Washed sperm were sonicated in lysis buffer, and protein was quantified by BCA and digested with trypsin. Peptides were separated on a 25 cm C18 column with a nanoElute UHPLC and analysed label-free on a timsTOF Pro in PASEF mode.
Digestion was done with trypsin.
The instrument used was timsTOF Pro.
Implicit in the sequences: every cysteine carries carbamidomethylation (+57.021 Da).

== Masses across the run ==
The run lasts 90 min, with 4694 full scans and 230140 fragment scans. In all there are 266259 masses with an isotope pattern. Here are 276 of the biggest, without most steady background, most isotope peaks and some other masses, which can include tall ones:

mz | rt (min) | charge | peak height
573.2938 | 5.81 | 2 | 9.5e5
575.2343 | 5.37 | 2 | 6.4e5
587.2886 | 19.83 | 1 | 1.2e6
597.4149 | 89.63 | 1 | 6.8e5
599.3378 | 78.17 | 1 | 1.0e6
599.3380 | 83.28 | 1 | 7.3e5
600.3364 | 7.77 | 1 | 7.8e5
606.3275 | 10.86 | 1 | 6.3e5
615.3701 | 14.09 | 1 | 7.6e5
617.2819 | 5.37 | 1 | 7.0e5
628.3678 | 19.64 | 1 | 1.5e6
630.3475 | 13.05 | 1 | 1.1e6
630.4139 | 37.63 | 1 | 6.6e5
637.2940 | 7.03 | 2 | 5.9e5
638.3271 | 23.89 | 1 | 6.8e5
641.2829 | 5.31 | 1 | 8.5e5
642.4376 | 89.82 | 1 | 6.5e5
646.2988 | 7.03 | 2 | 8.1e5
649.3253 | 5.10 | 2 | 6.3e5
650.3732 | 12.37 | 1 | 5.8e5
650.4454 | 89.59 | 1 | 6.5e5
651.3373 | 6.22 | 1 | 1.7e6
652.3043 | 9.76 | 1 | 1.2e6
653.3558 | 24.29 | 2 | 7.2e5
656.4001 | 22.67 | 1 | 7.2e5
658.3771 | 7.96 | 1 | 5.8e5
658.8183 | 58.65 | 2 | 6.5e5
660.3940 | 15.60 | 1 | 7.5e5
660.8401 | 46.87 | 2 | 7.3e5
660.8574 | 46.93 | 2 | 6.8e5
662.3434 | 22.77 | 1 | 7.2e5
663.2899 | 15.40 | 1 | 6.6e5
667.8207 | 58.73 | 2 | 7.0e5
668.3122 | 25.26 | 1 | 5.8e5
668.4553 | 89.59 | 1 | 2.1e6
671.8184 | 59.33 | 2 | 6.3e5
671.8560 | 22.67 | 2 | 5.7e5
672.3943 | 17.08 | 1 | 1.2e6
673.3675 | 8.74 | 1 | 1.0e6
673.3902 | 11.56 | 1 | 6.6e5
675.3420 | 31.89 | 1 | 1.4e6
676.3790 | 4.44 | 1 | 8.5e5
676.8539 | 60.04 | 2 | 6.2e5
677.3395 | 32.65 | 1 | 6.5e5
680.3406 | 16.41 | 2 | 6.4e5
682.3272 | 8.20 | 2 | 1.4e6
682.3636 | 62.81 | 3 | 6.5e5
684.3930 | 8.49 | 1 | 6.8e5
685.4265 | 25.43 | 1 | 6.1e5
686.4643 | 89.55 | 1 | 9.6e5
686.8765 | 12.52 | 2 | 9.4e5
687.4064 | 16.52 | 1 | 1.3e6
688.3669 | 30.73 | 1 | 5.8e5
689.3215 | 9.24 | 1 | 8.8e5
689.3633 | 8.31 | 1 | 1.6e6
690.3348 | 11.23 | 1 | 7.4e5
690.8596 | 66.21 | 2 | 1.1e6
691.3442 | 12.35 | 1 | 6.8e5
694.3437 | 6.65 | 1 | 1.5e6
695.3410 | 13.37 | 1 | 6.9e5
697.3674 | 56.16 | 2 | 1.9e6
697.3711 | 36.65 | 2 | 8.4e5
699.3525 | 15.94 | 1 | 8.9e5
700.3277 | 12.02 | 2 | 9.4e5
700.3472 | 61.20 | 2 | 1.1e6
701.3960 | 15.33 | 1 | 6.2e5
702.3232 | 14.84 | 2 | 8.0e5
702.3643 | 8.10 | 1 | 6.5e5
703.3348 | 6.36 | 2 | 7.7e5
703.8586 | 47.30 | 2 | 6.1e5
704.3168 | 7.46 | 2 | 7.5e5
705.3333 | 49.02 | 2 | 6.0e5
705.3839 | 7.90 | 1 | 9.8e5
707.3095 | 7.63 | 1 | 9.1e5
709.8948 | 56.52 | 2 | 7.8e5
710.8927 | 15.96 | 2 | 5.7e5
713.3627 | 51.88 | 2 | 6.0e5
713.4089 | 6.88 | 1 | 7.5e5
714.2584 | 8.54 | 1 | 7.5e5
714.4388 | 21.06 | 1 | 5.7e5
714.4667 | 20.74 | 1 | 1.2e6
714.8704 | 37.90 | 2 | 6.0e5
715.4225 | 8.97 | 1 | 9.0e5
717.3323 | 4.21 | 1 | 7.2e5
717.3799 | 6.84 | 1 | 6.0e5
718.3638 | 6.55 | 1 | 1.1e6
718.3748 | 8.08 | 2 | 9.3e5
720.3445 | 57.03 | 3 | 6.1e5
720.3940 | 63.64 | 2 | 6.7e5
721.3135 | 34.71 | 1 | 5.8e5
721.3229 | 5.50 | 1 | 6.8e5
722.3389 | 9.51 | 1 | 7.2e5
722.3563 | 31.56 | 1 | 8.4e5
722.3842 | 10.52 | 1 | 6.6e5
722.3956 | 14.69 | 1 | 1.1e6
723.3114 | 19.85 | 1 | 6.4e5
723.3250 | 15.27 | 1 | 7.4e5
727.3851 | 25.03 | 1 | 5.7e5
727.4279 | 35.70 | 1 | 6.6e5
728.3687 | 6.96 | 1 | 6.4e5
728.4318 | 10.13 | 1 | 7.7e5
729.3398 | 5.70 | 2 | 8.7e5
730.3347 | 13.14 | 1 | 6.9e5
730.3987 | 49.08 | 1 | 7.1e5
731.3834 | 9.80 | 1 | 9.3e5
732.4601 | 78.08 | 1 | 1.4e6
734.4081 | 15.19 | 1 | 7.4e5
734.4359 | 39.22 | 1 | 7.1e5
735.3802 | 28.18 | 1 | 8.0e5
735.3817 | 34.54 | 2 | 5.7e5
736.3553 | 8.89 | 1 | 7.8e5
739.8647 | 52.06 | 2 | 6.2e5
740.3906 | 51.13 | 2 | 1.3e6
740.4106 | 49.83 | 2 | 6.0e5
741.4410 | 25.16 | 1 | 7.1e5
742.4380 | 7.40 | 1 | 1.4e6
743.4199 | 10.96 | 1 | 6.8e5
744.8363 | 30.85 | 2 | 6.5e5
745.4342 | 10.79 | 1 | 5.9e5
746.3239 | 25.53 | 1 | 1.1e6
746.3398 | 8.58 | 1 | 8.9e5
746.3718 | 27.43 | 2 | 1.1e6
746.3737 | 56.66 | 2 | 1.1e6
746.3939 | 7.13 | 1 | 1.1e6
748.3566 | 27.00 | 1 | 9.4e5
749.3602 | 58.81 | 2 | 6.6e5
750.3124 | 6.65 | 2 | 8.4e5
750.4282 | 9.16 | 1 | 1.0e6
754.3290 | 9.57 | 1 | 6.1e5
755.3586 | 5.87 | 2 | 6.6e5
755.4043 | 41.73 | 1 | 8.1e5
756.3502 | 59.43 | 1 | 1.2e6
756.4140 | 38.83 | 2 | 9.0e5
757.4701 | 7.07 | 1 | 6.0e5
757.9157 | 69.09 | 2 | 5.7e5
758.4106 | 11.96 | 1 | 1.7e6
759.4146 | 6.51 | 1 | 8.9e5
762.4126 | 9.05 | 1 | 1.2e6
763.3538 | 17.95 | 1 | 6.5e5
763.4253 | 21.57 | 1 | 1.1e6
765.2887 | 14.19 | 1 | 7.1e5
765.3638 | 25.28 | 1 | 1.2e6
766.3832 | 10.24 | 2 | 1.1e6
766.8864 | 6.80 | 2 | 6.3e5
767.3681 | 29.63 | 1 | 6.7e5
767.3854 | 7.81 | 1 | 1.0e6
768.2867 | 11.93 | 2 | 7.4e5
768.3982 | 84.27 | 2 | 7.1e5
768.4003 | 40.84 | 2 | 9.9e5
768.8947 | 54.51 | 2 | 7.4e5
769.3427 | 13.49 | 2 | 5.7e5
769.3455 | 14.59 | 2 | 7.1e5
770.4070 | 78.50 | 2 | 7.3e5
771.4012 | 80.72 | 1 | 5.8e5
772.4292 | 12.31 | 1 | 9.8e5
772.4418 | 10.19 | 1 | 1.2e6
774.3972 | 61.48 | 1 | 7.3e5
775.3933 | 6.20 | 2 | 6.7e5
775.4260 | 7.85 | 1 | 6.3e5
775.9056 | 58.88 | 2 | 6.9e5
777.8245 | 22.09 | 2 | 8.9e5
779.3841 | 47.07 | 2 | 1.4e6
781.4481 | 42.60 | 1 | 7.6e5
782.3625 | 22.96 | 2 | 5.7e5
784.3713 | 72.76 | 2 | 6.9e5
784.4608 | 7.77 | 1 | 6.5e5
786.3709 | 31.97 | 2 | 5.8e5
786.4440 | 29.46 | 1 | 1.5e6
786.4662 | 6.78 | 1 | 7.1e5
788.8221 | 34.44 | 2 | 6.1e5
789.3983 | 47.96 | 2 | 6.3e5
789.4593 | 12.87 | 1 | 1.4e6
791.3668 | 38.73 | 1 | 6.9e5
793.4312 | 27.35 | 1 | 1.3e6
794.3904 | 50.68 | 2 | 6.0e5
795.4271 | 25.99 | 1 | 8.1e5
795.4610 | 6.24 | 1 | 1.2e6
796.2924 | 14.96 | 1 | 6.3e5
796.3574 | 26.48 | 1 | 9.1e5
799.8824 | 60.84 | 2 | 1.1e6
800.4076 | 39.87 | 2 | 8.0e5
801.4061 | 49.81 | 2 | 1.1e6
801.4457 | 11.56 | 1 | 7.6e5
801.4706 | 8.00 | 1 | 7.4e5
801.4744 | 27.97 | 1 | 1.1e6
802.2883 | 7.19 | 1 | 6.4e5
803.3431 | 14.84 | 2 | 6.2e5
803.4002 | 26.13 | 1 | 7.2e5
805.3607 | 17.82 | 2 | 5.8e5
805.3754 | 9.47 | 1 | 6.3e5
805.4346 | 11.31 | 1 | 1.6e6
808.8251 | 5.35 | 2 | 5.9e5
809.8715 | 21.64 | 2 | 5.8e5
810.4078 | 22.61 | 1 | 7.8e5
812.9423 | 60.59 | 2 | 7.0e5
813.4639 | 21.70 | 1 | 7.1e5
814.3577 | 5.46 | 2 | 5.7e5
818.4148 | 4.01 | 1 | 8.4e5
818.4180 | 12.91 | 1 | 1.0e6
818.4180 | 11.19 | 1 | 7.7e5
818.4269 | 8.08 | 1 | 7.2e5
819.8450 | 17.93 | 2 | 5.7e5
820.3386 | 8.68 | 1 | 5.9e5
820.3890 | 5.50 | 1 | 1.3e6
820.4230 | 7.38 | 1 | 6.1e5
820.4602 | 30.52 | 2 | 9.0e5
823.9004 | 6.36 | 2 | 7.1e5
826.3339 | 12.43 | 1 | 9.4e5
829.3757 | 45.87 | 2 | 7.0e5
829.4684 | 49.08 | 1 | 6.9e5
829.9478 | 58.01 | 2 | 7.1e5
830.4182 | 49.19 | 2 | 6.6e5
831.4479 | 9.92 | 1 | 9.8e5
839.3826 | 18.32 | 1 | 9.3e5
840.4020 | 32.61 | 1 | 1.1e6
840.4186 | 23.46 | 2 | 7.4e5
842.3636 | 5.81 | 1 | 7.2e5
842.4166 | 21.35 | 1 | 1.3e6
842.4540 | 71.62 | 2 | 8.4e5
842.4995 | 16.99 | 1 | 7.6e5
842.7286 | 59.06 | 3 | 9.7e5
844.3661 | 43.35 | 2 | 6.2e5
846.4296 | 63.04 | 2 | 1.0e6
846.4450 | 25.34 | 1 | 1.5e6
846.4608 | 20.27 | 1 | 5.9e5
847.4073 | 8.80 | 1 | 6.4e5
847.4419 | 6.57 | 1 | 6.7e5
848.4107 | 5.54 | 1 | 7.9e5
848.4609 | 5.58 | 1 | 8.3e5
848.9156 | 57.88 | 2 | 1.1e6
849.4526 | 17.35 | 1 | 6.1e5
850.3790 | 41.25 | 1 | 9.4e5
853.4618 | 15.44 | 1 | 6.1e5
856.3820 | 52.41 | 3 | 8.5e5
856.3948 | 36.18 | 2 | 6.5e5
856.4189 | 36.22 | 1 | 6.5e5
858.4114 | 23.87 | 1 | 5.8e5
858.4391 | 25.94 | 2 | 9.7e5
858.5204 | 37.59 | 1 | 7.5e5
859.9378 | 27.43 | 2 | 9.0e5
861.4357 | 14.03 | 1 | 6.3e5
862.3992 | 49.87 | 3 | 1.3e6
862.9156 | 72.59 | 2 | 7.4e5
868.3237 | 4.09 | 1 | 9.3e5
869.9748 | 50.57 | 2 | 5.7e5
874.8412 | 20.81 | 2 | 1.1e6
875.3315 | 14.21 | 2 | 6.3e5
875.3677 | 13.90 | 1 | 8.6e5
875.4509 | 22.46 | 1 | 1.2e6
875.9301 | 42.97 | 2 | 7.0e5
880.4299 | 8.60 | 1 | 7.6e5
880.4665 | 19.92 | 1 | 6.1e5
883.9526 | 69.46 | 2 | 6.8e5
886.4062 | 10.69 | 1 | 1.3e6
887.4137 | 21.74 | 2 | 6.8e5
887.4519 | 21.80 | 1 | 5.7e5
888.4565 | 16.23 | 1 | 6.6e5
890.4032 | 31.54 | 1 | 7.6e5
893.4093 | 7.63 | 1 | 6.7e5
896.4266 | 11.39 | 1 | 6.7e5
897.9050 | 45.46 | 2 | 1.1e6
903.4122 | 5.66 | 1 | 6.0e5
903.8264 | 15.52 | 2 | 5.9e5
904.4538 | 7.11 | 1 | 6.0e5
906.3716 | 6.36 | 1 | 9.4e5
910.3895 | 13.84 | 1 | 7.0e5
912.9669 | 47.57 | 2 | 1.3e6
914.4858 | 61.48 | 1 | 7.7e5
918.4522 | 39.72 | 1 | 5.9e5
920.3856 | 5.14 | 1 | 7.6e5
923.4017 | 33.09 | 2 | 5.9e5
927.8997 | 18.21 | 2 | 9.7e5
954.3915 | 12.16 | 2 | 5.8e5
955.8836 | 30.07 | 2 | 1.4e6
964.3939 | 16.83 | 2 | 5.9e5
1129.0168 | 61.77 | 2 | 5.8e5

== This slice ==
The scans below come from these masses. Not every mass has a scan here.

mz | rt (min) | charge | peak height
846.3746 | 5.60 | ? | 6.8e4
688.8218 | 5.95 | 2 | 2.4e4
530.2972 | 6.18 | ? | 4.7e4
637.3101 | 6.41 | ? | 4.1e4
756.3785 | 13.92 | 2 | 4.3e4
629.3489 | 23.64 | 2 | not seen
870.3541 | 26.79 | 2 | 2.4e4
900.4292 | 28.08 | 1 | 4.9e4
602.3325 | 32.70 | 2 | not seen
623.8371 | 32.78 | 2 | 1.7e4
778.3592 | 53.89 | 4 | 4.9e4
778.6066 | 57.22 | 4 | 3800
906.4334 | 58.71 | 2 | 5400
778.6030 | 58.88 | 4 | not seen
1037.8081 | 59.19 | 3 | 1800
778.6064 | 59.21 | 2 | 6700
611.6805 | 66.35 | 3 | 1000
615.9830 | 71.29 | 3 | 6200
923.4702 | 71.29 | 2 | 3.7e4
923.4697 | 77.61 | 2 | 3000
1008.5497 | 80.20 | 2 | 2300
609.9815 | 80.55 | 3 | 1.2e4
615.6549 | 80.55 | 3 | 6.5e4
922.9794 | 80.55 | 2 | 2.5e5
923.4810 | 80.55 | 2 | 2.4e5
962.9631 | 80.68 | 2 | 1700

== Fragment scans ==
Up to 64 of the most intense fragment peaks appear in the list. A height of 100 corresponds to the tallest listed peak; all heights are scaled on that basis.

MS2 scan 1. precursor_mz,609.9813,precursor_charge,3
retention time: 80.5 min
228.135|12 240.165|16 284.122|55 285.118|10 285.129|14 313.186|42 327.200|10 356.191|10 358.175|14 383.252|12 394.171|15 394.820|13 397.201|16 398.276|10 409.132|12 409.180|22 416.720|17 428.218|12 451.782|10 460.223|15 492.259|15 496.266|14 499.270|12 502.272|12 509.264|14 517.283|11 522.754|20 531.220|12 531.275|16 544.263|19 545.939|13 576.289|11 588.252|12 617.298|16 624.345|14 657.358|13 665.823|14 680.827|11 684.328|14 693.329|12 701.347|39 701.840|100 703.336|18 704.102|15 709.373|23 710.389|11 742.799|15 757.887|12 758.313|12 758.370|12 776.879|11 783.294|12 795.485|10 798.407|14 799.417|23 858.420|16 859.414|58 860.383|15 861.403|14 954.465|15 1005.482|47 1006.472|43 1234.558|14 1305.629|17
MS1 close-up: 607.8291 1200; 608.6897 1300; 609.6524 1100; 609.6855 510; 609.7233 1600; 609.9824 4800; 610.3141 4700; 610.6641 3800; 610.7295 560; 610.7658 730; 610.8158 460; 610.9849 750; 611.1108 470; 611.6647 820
Match: VVNLPADLFN[Ammonia-loss]SVMNVGR
Estimated confidence: very low, 30%
Alternatives: VVNLPADLFNSVMN[Ammonia-loss]VGR [very low, 5%]; another sequence or form [moderate, 65%]
Peak annotations for the first candidate:
  701.84 y13^2
  859.41 y8
  284.12 internal-PAD
  1006.47 y9
  313.19 b3
  1305.63 y12
  358.18 internal-LFN[Ammonia-loss]
  428.22 y4-NH3
  693.33 y13-NH3^2
  576.29 y5
  327.20 internal-VNL

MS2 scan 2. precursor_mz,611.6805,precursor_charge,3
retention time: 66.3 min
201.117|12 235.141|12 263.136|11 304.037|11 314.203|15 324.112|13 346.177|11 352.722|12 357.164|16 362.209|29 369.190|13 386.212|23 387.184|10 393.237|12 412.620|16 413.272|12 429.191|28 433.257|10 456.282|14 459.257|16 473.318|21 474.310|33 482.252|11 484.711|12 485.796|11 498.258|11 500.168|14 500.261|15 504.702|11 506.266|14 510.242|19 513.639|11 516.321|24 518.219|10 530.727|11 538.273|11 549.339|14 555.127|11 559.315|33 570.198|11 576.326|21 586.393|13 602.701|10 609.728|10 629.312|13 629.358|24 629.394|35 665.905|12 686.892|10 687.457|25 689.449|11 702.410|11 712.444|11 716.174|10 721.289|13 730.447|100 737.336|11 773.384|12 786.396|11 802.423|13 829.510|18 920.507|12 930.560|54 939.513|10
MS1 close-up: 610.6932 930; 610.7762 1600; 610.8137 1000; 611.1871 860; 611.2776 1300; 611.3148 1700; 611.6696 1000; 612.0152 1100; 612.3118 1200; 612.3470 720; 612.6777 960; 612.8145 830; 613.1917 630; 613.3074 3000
Match: no reliable match

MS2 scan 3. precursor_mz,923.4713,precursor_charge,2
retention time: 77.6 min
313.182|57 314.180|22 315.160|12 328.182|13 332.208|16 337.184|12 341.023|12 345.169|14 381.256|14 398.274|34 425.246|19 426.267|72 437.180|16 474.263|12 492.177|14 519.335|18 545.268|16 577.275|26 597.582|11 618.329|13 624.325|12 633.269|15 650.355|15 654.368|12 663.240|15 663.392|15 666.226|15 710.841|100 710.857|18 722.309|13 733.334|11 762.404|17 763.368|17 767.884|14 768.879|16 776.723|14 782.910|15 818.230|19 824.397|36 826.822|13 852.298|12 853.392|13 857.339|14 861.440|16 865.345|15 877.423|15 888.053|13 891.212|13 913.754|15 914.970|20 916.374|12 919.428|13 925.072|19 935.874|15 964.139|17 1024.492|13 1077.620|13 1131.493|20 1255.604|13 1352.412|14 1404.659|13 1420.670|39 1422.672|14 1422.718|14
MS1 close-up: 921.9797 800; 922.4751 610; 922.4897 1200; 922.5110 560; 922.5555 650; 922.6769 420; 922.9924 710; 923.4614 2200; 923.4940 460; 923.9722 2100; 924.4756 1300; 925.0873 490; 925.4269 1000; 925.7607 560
Match: VVNLPADLFNSVMN[Deamidated]VGR
Estimated confidence: moderate, 80%
Alternatives: another sequence or form [very low, 20%]
Peak annotations:
  710.84 y13^2
  426.27 b4
  313.18 b3
  1420.67 y13
  824.40 y15^2
  398.27 a4
  577.28 y5
  314.18 y3-NH3
  914.97 prec-NH3^2
  763.37 y7
  877.42 y8
  1024.49 y9

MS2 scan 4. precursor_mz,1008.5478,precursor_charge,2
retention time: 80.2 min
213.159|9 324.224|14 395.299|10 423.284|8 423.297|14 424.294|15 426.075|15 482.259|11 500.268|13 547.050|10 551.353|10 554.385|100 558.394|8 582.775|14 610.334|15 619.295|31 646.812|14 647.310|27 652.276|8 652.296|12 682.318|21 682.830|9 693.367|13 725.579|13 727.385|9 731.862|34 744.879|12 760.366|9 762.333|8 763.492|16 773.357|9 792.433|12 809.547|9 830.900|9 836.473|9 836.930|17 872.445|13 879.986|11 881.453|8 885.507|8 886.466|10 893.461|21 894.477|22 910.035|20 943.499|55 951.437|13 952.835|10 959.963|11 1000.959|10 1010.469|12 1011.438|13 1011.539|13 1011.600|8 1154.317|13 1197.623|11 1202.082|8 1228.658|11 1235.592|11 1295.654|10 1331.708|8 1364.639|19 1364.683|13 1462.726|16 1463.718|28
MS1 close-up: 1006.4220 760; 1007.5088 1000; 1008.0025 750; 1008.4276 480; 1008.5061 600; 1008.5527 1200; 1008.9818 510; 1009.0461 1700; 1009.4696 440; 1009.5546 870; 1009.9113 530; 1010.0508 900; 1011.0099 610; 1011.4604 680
Match: HNAELSQAVVDAGAVPLLVL
Estimated confidence: high, 85%
Alternatives: another sequence or form [very low, 15%]
Peak annotations:
  554.39 y5
  731.86 b15^2
  1463.72 b15 isotope
  682.32 b14^2
  893.46 b18^2
  836.93 b17^2
  1462.73 b15
  324.22 internal-PLL
  646.81 b13^2
  582.78 b11^2
  652.30 b6
  1235.59 b12
  213.16 y2-H2O
  762.33 b7-H2O

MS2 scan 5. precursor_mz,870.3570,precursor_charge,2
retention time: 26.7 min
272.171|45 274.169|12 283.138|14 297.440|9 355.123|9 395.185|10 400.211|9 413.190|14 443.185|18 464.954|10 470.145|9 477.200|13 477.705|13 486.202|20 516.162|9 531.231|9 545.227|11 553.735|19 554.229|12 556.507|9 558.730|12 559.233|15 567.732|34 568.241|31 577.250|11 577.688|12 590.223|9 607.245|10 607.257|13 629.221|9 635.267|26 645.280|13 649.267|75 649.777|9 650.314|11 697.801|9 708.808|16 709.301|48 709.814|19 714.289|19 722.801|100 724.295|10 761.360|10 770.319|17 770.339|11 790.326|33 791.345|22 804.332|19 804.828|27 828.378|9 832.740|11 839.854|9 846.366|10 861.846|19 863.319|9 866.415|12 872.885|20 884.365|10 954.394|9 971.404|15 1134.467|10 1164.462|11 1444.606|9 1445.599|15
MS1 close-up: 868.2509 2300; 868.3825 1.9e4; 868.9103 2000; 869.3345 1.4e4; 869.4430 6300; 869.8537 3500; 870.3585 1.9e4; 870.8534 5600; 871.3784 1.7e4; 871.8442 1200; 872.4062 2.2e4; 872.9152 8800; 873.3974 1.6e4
Match: HQFYGHNSYYFYN
Estimated confidence: very high, 99%
Peak annotations:
  722.80 b11^2
  649.27 b10^2
  567.73 b9^2
  804.83 b12^2 isotope
  486.20 b8^2
  804.33 b12^2
  714.29 b11-NH3^2
  861.85 prec-NH3^2
  443.19 y3
  559.23 b4-NH3
  971.40 b8
  1445.60 b11 isotope
  413.19 b3
  477.20 b8-H2O^2
  477.71 b8-NH3^2
  554.23 y8^2
  558.73 b9-H2O^2
  545.23 y8-H2O^2
  1164.46 y9
  770.34 b6
  884.37 b7
  395.19 b3-H2O
  1134.47 b9
  954.39 b8-NH3
  1444.61 b11

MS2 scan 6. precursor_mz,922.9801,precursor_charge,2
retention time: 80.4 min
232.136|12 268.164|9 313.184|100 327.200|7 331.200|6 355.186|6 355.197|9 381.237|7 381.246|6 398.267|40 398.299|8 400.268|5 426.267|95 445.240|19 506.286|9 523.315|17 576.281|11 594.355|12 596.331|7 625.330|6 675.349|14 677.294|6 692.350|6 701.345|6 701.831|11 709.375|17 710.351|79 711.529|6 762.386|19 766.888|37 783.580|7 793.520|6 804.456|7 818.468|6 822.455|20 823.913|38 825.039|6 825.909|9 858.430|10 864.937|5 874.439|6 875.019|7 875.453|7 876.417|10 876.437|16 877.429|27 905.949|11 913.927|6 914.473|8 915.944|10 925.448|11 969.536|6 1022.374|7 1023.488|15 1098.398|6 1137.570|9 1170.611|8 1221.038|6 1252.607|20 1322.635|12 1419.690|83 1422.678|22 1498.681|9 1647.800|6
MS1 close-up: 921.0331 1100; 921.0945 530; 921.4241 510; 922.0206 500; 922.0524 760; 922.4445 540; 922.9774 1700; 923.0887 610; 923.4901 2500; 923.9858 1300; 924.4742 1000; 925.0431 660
Match: VVNLPADLFNSVMNVGR
Estimated confidence: very high, 99%
Peak annotations:
  313.18 b3
  426.27 b4
  1419.69 y13
  710.35 y13^2
  823.91 y15^2
  766.89 y14^2
  822.46 b8
  445.24 y4
  762.39 y7
  709.38 b7
  523.32 b5
  876.44 y8
  1023.49 y9
  675.35 y6
  232.14 y2
  594.36 b6
  1322.64 y12
  701.83 y13-NH3^2
  576.28 y5
  858.43 y8-H2O
  506.29 b5-NH3
  914.47 prec-NH3^2
  1170.61 b11
  327.20 internal-VNL
  804.46 b8-H2O
  692.35 b7-NH3
  969.54 b9
  701.35 y13-H2O^2
  331.20 y3
  864.94 y16-NH3^2

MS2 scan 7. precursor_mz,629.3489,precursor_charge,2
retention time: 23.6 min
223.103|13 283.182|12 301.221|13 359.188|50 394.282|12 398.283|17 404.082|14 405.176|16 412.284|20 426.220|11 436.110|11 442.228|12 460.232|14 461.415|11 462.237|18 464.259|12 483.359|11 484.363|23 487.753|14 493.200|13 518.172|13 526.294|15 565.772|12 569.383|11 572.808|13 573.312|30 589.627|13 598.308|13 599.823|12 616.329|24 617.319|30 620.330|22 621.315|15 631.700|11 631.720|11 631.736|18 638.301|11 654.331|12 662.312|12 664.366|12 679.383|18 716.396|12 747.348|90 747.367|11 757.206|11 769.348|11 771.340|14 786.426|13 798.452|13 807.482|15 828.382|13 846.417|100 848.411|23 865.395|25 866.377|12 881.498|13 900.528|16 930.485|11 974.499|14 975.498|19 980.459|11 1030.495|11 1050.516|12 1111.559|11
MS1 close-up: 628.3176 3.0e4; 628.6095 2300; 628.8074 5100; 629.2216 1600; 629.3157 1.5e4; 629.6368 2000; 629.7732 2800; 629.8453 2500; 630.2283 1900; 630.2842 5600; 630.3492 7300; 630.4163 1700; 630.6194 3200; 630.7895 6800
Match: LGIKVGETTPDK
Estimated confidence: very high, 99%
Peak annotations:
  846.42 y8
  747.35 y7
  359.19 y3
  412.28 b4
  460.23 y4
  487.75 y9^2
  974.50 y9
  798.45 b8
  572.81 y11^2
  881.50 b9-H2O
  394.28 b4-H2O
  442.23 y4-H2O

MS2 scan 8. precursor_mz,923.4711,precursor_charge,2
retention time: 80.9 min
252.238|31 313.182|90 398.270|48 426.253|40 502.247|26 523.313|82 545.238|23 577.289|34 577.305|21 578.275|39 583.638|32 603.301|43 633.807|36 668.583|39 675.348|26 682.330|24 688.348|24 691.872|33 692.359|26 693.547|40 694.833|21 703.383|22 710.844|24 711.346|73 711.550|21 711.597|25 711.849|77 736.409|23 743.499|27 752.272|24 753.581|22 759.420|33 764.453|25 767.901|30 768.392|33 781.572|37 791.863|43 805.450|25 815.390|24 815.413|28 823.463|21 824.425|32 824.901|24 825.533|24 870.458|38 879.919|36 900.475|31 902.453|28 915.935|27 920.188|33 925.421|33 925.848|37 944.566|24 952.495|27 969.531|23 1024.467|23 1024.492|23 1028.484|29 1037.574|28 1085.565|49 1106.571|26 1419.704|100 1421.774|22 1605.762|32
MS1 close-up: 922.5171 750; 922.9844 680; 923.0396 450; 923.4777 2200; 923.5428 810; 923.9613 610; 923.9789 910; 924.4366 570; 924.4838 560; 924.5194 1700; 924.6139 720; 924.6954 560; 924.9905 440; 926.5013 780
Match: VVNLPADLFN[Deamidated]SVMNVGR
Estimated confidence: very low, 20%
Alternatives: VVNLPADLFNSVMN[Deamidated]VGR [very low, 10%]; another sequence or form [moderate, 70%]
Peak annotations for the first candidate:
  313.18 b3
  523.31 b5
  824.43 y15^2
  815.41 y15-H2O^2
  952.50 b9-NH3
  675.35 y6
  692.36 b7-NH3
  805.45 b8-NH3
  710.84 y13^2
  1024.49 y9
  969.53 b9

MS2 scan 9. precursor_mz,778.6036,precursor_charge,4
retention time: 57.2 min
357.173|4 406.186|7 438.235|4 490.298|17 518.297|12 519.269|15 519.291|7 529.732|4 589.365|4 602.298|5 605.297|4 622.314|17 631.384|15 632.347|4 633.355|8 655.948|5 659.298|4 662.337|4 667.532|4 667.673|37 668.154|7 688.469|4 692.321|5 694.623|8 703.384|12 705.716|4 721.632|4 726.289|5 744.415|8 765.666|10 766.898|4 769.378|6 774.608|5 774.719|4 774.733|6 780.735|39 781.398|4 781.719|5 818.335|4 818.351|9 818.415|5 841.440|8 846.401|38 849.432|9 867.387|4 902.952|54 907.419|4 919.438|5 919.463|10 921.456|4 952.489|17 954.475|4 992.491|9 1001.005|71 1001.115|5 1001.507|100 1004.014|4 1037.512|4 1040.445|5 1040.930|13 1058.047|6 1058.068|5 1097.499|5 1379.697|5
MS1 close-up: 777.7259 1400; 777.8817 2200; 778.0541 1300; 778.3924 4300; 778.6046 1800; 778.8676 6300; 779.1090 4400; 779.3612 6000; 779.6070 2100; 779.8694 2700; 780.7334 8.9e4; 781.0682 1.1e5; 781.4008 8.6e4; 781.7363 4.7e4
Match: LQENN[Deamidated]HCHVACSALITDDLTDAIICAR
Estimated confidence: very low, 35%
Alternatives: LQEN[Deamidated]NHCHVACSALITDDLTDAIICAR [very low, 30%]; LQ[Deamidated]ENNHCHVACSALITDDLTDAIICAR [very low, 20%]
Peak annotations for the first candidate:
  519.27 y4
  703.38 y6
  919.46 y8
  818.35 b14^2
  406.19 y3
  818.42 y7
  726.29 b12^2
  1040.45 b18^2
  632.35 y5

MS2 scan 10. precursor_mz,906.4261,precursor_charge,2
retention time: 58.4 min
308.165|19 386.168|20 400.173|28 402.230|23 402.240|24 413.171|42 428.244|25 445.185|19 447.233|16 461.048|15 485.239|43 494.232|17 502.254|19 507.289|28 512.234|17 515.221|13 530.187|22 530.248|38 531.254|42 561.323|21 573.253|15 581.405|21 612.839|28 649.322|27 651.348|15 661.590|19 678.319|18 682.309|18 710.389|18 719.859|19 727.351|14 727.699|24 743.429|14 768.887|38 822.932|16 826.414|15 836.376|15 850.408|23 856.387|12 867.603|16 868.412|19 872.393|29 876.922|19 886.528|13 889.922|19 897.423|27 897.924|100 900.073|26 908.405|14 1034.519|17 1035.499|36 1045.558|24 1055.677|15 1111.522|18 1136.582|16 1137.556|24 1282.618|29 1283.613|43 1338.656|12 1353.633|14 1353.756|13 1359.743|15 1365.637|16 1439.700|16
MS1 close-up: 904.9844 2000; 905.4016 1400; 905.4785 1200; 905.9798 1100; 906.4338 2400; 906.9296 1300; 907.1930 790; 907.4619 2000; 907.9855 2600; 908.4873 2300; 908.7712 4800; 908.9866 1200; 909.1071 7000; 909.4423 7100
Match: GSGATGVFTNSSWLWNK
Estimated confidence: low, 45%
Alternatives: another sequence or form [low, 55%]
Peak annotations:
  897.92 prec-NH3^2
  1283.61 y10 isotope
  413.17 b6-H2O
  1282.62 y10
  897.42 prec-H2O^2
  719.86 y12^2
  447.23 y3
  1365.64 b14

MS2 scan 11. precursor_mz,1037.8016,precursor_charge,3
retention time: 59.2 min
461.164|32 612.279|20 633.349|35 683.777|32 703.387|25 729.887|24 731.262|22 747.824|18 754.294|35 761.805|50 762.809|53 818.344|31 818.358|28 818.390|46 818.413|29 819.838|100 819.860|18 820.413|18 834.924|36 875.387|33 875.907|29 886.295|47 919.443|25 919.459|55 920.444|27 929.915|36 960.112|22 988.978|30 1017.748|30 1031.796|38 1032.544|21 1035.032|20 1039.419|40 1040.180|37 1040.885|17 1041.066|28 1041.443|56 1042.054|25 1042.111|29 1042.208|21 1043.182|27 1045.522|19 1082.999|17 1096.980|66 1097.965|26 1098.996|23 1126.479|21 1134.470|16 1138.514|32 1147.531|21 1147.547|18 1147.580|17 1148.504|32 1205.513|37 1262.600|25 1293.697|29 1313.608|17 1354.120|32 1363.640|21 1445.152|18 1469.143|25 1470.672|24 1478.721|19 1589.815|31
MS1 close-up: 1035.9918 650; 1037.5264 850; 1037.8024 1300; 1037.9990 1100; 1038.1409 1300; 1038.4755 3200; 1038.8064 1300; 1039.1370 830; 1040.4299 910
Match: LQEN[Deamidated]NHCHVACSALITDDLTDAIICAR
Estimated confidence: low, 40%
Alternatives: LQ[Deamidated]ENNHCHVACSALITDDLTDAIICAR [very low, 25%]; LQENN[Deamidated]HCHVACSALITDDLTDAIICAR [very low, 20%]
Peak annotations for the first candidate:
  1096.98 b19^2
  919.46 y8
  761.81 b13^2
  1031.80 prec-H2O^3
  1138.51 b20-H2O^2
  1589.82 y14
  818.41 y7
  818.36 b14^2
  703.39 y6
  1262.60 y11
  1469.14 b26^2
  1032.54 y9
  1363.64 y12
  1147.58 y10
  1313.61 y23^2

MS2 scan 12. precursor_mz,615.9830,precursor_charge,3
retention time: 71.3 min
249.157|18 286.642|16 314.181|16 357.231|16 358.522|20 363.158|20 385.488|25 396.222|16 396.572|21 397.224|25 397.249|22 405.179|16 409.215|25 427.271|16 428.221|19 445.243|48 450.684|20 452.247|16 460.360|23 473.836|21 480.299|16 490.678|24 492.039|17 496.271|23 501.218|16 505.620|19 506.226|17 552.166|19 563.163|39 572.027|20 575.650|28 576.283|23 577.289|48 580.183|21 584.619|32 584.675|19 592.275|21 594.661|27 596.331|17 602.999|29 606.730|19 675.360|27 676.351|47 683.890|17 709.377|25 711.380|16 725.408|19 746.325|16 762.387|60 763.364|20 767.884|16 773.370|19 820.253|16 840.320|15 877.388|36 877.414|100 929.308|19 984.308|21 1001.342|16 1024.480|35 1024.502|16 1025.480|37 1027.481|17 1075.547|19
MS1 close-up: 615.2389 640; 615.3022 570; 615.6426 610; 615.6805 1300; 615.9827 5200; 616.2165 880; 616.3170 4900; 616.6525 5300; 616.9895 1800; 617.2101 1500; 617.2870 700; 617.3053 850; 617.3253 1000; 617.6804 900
Relative to scan 6, this peptide measures about 0.98 Da heavier. Shared peaks include scan 6's b7, y4, y5, y6 and y7. Moved by the same mass: scan 6's y8 to 877.41, y9 to 1024.48.
Match: VVNLPADLFN[Deamidated]SVMNVGR
Estimated confidence: high, 90%
Peak annotations:
  877.41 y8
  762.39 y7
  445.24 y4
  1025.48 y9 isotope
  1024.48 y9
  675.36 y6
  709.38 b7
  576.28 y5
  428.22 y4-NH3
  396.22 internal-NLPA
  314.18 y3-NH3

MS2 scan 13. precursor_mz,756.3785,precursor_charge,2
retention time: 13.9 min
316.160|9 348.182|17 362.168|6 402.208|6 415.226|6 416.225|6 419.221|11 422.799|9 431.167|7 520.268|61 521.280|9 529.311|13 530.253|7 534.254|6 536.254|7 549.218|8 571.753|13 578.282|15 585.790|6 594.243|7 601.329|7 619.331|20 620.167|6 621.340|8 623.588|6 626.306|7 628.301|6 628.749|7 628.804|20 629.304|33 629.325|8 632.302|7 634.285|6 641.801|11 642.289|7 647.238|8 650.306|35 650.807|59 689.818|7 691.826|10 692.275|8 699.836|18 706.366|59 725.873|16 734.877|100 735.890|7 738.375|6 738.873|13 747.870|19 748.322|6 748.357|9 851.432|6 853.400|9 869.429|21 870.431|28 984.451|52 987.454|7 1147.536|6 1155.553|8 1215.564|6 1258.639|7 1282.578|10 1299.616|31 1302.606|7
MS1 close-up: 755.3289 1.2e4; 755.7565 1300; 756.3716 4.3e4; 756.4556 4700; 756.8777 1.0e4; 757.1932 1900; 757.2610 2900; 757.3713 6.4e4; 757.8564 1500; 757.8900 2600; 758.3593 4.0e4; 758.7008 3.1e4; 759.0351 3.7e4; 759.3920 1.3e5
Match: IVSGK[Carbamyl]DYSVTANSK
Estimated confidence: high, 90%
Peak annotations:
  520.27 y5
  706.37 y7
  984.45 y9
  650.31 y12^2
  1299.62 y12
  869.43 y8
  619.33 y6
  747.87 prec-NH3^2
  699.84 y13^2
  348.18 y3
  578.28 y10^2
  641.80 y12-NH3^2
  419.22 y4
  1282.58 y12-NH3
  316.16 internal-SGK[Carbamyl]
  1155.55 y10
  601.33 y6-H2O
  626.31 b6-NH3
  415.23 internal-VSGK[Carbamyl]

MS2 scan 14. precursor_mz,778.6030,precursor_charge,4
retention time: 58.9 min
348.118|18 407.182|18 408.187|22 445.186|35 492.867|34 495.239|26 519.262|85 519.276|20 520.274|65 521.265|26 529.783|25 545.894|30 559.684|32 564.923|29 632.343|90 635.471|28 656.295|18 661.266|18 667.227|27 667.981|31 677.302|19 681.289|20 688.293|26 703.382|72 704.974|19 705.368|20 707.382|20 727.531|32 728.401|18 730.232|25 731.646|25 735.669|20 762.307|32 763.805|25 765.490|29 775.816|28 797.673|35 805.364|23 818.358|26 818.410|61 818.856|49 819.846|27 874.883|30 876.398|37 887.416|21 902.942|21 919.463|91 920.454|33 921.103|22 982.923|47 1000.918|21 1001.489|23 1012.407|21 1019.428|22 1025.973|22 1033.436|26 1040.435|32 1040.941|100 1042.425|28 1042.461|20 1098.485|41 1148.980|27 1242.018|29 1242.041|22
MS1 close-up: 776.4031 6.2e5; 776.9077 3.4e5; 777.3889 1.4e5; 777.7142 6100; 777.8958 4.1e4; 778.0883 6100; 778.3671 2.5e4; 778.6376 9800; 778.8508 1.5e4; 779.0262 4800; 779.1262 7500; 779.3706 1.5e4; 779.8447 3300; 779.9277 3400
Match: LQENN[Deamidated]HCHVACSALITDDLTDAIICAR
Estimated confidence: very low, 35%
Alternatives: LQEN[Deamidated]NHCHVACSALITDDLTDAIICAR [very low, 25%]; LQ[Deamidated]ENNHCHVACSALITDDLTDAIICAR [very low, 20%]; another sequence or form [very low, 20%]
Peak annotations for the first candidate:
  919.46 y8
  632.34 y5
  703.38 y6
  818.41 y7
  818.86 b14^2 isotope
  982.92 b17^2
  876.40 y23^3
  445.19 internal-ITDD
  1040.44 b18^2
  874.88 b15^2
  545.89 b14^3
  818.36 b14^2
  731.65 b19^3
  519.28 y4

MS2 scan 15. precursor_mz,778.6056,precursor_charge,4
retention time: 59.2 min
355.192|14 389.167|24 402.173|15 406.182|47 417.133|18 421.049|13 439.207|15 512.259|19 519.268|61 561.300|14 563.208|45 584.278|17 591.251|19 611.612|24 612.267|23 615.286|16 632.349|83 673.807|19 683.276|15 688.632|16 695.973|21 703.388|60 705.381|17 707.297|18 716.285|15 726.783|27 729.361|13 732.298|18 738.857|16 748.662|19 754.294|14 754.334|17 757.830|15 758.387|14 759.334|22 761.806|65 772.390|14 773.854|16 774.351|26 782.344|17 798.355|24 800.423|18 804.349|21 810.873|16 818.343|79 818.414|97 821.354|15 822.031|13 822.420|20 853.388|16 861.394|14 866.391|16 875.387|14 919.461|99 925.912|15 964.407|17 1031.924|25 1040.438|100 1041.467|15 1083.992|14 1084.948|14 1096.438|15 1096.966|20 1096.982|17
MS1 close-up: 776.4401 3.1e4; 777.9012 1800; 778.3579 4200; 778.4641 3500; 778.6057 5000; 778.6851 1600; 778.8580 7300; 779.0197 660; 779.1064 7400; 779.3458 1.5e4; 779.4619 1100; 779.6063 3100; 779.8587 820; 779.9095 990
Match: LQENN[Deamidated]HCHVACSALITDDLTDAIICAR
Estimated confidence: very low, 35%
Alternatives: LQEN[Deamidated]NHCHVACSALITDDLTDAIICAR [very low, 30%]; LQ[Deamidated]ENNHCHVACSALITDDLTDAIICAR [very low, 20%]; another sequence or form [very low, 15%]
Peak annotations for the first candidate:
  1040.44 b18^2
  919.46 y8
  818.41 y7
  632.35 y5
  818.34 b14^2
  761.81 b13^2
  519.27 y4
  703.39 y6
  406.18 y3
  774.35 prec-NH3^4
  1031.92 b18-NH3^2
  822.42 y15-NH3^2
  673.81 y12-NH3^2
  1096.98 b19^2
  402.17 b10^3

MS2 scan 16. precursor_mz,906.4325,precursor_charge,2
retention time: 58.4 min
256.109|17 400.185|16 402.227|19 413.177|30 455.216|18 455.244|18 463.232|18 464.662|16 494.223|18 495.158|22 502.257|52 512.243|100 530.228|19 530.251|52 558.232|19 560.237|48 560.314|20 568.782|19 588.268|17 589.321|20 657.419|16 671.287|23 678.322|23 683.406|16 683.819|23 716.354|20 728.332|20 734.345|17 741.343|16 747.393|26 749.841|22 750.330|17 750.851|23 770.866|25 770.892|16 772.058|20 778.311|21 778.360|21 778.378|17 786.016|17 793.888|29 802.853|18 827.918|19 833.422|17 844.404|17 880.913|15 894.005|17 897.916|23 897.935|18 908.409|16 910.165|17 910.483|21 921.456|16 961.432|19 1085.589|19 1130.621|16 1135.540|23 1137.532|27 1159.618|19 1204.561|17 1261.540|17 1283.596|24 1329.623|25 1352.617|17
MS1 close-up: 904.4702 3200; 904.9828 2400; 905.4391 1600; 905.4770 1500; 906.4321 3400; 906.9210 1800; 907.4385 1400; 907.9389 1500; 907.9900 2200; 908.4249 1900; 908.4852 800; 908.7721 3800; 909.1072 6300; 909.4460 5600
Match: GSGATGVFTNSSWLWNK
Estimated confidence: moderate, 80%
Alternatives: another sequence or form [very low, 20%]
Peak annotations:
  512.24 b7-H2O
  530.25 b7
  502.26 a7
  413.18 b6-H2O
  1135.54 y9
  897.92 prec-NH3^2
  778.36 b9
  560.31 y4
  961.43 b11-H2O
  833.42 y6

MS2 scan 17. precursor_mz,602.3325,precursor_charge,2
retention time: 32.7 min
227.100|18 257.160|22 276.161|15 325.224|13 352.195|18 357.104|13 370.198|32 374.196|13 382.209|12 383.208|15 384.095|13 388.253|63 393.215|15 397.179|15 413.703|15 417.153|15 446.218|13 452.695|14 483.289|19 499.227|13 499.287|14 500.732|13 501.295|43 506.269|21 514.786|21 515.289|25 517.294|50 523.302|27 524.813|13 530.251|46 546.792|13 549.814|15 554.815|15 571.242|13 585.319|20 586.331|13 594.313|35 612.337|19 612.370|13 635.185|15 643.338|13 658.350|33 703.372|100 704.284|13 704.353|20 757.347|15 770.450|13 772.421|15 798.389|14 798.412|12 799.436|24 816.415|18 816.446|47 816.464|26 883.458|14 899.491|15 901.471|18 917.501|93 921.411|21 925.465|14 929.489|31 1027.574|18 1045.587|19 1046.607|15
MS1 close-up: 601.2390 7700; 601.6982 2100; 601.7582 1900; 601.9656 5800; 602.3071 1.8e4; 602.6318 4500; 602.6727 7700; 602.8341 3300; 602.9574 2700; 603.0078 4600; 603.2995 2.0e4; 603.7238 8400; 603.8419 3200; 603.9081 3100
Match: SAKTLWEIQK
Estimated confidence: very high, 99%
Peak annotations:
  703.37 y5
  917.50 y7
  388.25 y3
  517.29 y4
  501.30 b5
  929.49 b8
  523.30 y8^2
  816.46 y6
  515.29 y8-NH3^2 isotope
  799.44 y6-NH3
  257.16 y2-H2O
  514.79 y8-NH3^2
  1045.59 y8
  483.29 b5-H2O
  352.20 y5^2
  1027.57 y8-H2O
  816.42 b7
  899.49 y7-H2O
  549.81 y9-H2O^2
  499.29 y4-H2O
  798.41 b7-H2O

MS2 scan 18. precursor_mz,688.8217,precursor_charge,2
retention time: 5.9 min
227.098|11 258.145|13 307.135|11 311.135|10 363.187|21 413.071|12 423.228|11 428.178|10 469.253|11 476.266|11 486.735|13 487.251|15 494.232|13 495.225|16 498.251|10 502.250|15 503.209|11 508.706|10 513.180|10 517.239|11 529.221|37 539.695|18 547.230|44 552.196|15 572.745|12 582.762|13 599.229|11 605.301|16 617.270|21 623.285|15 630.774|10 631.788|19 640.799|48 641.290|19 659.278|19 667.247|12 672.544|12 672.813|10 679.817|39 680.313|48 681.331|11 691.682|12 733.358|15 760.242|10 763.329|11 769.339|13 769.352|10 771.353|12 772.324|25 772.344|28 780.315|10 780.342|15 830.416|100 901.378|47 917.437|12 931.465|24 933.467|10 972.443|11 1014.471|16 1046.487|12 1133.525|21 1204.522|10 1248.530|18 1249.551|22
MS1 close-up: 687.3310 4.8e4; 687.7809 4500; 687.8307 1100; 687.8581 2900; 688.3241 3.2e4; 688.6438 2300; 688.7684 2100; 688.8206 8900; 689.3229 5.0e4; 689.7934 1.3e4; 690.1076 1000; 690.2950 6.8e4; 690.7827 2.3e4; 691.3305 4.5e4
Match: KDSDTPQELSEK
Estimated confidence: very high, 99%
Peak annotations:
  830.42 y7
  680.31 prec-NH3^2
  901.38 b8
  547.23 b5
  679.82 prec-H2O^2
  529.22 b5-H2O
  772.34 b7
  931.47 y8
  363.19 y3
  1133.53 y10
  1248.53 y11
  1014.47 b9
  605.30 y5
  733.36 y6
  258.15 y2-H2O
  1046.49 y9
  227.10 b2-NH3
  476.27 y4
  428.18 b4-H2O

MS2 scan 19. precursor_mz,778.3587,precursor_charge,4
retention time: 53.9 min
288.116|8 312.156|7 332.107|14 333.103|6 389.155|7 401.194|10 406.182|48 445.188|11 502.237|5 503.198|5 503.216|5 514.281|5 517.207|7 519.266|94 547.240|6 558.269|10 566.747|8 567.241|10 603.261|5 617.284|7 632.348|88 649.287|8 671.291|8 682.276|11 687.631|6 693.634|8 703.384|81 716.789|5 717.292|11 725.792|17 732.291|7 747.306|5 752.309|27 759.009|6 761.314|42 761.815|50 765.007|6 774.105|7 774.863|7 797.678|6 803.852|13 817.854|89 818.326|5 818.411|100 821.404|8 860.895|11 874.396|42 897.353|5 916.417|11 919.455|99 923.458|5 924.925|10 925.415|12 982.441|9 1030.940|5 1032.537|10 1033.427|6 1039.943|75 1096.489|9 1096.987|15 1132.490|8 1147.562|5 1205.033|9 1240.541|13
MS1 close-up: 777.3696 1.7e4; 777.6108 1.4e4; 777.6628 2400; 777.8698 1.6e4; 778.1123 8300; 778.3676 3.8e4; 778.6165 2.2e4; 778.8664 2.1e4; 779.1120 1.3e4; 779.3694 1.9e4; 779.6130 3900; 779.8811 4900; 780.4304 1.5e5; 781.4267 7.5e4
Match: LQENNHCHVACSALITDDLTDAIICAR
Estimated confidence: very high, 99%
Peak annotations:
  818.41 y7
  919.46 y8
  519.27 y4
  817.85 b14^2
  632.35 y5
  703.38 y6
  1039.94 b18^2
  761.82 b13^2 isotope
  406.18 y3
  761.31 b13^2
  874.40 b15^2
  752.31 b13-H2O^2
  725.79 b12^2
  1096.99 b19^2 isotope
  332.11 internal-TDD
  682.28 b11^2
  916.42 b16-NH3^2
  445.19 internal-ITDD
  717.29 b12-NH3^2
  401.19 y7-NH3^2
  1032.54 y9
  924.93 b16^2
  1096.49 b19^2
  982.44 b17^2
  1132.49 b9
  693.63 b18^3
  566.75 b9^2
  288.12 internal-TDA
  774.11 prec-NH3^4
  389.16 y3-NH3
  517.21 b8^2
  1033.43 b8
  765.01 b20^3
  1147.56 y10
  502.24 y4-NH3
  716.79 b12-H2O^2
  1030.94 b18-H2O^2

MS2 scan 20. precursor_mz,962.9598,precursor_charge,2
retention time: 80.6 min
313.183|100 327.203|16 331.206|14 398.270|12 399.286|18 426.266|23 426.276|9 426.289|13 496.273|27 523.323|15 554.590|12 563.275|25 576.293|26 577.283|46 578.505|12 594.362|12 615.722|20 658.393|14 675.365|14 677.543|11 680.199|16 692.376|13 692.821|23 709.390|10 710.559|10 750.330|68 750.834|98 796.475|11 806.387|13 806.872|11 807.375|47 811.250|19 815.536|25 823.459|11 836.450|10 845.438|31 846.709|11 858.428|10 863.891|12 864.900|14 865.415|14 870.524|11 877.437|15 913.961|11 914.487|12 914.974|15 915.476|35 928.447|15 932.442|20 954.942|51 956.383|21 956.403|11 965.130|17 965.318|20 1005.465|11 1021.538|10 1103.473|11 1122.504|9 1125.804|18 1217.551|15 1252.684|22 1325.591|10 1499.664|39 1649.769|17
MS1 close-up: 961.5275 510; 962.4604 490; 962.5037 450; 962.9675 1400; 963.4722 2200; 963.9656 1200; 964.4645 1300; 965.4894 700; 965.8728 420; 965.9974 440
Relative to scan 6, the neutral mass is about 79.96 Da heavier. The peaks in common include scan 6's b3, b4, b5, b6, b7, y3, y5 and y6. Moved by the same mass, divided by the ion's charge: that scan's y8 to 956.40, y13 to 1499.66, y13^2 to 750.33, y14^2 to 806.87, y15^2 to 863.89.
Match: VVNLPADLFNS[Phospho]VMNVGR
Estimated confidence: high, 95%
Peak annotations:
  313.18 b3
  750.83 y13^2 isotope
  750.33 y13^2
  1499.66 y13
  576.29 y5
  692.82 y12-H2O^2
  327.20 internal-VNL
  523.32 b5
  675.37 y6
  331.21 y3
  594.36 b6
  863.89 y15^2
  956.40 y8
  1103.47 y9
  806.87 y14^2
  709.39 b7
  858.43 y8-H3PO4
  426.28 b4

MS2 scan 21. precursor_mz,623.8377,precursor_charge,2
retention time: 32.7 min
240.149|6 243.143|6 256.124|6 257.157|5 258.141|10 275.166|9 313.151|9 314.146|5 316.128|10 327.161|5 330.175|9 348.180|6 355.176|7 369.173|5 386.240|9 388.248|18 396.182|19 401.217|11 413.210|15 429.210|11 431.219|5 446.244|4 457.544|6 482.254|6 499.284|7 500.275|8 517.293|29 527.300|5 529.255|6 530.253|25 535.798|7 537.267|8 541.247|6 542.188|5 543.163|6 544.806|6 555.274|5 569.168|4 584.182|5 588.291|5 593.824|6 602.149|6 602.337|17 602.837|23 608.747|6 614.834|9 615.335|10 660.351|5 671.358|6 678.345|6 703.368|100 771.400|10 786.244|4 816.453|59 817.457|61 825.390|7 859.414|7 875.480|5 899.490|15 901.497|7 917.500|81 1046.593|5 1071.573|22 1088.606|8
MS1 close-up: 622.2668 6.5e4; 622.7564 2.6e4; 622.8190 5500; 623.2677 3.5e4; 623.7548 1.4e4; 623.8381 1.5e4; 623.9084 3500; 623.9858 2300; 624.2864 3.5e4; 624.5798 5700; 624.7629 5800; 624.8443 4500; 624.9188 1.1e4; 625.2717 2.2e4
Match: no reliable match

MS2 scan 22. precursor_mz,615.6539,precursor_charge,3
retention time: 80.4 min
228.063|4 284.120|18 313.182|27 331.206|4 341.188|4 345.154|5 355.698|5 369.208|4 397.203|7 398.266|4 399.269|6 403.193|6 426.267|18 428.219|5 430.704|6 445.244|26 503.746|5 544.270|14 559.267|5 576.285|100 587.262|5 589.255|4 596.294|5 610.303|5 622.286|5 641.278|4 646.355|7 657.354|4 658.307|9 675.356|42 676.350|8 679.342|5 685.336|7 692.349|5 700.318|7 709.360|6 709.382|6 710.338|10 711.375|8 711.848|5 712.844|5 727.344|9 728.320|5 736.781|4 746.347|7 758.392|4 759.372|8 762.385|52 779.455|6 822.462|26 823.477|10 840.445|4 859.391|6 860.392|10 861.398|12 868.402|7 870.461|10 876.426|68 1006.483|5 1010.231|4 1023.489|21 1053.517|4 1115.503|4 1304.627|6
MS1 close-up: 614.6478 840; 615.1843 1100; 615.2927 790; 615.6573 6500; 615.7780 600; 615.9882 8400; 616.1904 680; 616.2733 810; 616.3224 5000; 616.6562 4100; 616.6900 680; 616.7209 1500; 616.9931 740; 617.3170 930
Same neutral mass as scan 6, at another charge and at about the same time. The peaks in common include that scan's y3, y4, y5, y6, y7, y8, y9 and y13^2.
Match: VVNLPADLFNSVMNVGR
Estimated confidence: very high, 99%
Peak annotations:
  576.29 y5
  876.43 y8
  762.39 y7
  675.36 y6
  313.18 b3
  445.24 y4
  822.46 b8
  1023.49 y9
  284.12 internal-PAD
  426.27 b4
  544.27 internal-PADLF
  710.34 y13^2
  658.31 internal-PADLFN
  397.20 internal-LPAD
  1304.63 y12-H2O
  709.38 b7
  859.39 y8-NH3
  428.22 y4-NH3
  345.15 internal-VMN
  503.75 y9-NH3^2
  559.27 y5-NH3
  692.35 b7-NH3
  1006.48 y9-NH3
  331.21 y3

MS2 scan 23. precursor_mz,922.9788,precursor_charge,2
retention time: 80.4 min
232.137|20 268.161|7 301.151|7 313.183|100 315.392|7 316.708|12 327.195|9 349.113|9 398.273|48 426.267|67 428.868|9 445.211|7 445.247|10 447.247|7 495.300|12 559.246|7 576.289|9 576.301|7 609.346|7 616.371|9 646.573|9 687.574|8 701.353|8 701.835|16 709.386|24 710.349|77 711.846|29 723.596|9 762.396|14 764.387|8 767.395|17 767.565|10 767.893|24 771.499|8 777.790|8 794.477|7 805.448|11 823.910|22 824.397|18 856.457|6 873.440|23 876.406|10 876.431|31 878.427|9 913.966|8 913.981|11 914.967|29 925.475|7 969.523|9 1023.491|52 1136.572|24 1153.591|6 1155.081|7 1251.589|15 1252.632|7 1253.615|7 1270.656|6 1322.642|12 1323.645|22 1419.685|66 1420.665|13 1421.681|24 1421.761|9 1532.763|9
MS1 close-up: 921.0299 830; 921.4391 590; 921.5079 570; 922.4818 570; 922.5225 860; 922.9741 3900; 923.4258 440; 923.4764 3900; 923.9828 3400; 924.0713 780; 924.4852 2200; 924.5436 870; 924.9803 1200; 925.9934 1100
Same precursor as scan 6 and at about the same time. Recurring here: scan 6's y5, y7, y8, y9, y12, y13, y13^2 and y15^2.
Match: VVNLPADLFNSVMNVGR
Estimated confidence: very high, 99%
Peak annotations:
  313.18 b3
  710.35 y13^2
  426.27 b4
  1419.69 y13
  1023.49 y9
  398.27 a4
  876.43 y8
  709.39 b7
  1136.57 y10
  873.44 y16^2
  823.91 y15^2
  232.14 y2
  701.84 y13-NH3^2
  1251.59 y11
  762.40 y7
  1322.64 y12
  805.45 b8-NH3
  913.98 prec-H2O^2
  445.25 y4
  576.29 y5
  1532.76 y14
  969.52 b9
  701.35 y13-H2O^2
  1252.63 b12-NH3
  1153.59 b11-NH3

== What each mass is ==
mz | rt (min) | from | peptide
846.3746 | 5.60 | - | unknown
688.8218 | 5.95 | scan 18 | KDSDTPQELSEK
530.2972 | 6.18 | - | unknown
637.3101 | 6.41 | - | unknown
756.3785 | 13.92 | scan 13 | IVSGK[Carbamyl]DYSVTANSK
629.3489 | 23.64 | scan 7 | LGIKVGETTPDK
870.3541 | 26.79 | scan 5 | HQFYGHNSYYFYN
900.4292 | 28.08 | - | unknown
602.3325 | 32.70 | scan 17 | SAKTLWEIQK
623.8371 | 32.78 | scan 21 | unknown
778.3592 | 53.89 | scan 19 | LQENNHCHVACSALITDDLTDAIICAR
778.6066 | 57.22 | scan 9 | LQENN[Deamidated]HCHVACSALITDDLTDAIICAR (site uncertain)
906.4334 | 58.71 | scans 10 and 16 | GSGATGVFTNSSWLWNK (uncertain)
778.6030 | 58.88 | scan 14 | LQENN[Deamidated]HCHVACSALITDDLTDAIICAR (site uncertain)
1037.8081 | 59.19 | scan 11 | LQEN[Deamidated]NHCHVACSALITDDLTDAIICAR (site uncertain)
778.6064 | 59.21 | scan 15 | LQENN[Deamidated]HCHVACSALITDDLTDAIICAR (site uncertain)
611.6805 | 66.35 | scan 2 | unknown
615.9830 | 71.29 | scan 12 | VVNLPADLFN[Deamidated]SVMNVGR
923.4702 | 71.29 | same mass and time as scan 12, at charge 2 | VVNLPADLFN[Deamidated]SVMNVGR
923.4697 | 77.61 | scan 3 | VVNLPADLFNSVMN[Deamidated]VGR (uncertain)
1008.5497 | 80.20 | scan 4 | HNAELSQAVVDAGAVPLLVL
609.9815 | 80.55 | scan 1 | VVNLPADLFN[Ammonia-loss]SVMNVGR (only a guess)
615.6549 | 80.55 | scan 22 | VVNLPADLFNSVMNVGR
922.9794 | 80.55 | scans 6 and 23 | VVNLPADLFNSVMNVGR
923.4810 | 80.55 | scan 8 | VVNLPADLFN[Deamidated]SVMNVGR (only a guess)
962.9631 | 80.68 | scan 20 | VVNLPADLFNS[Phospho]VMNVGR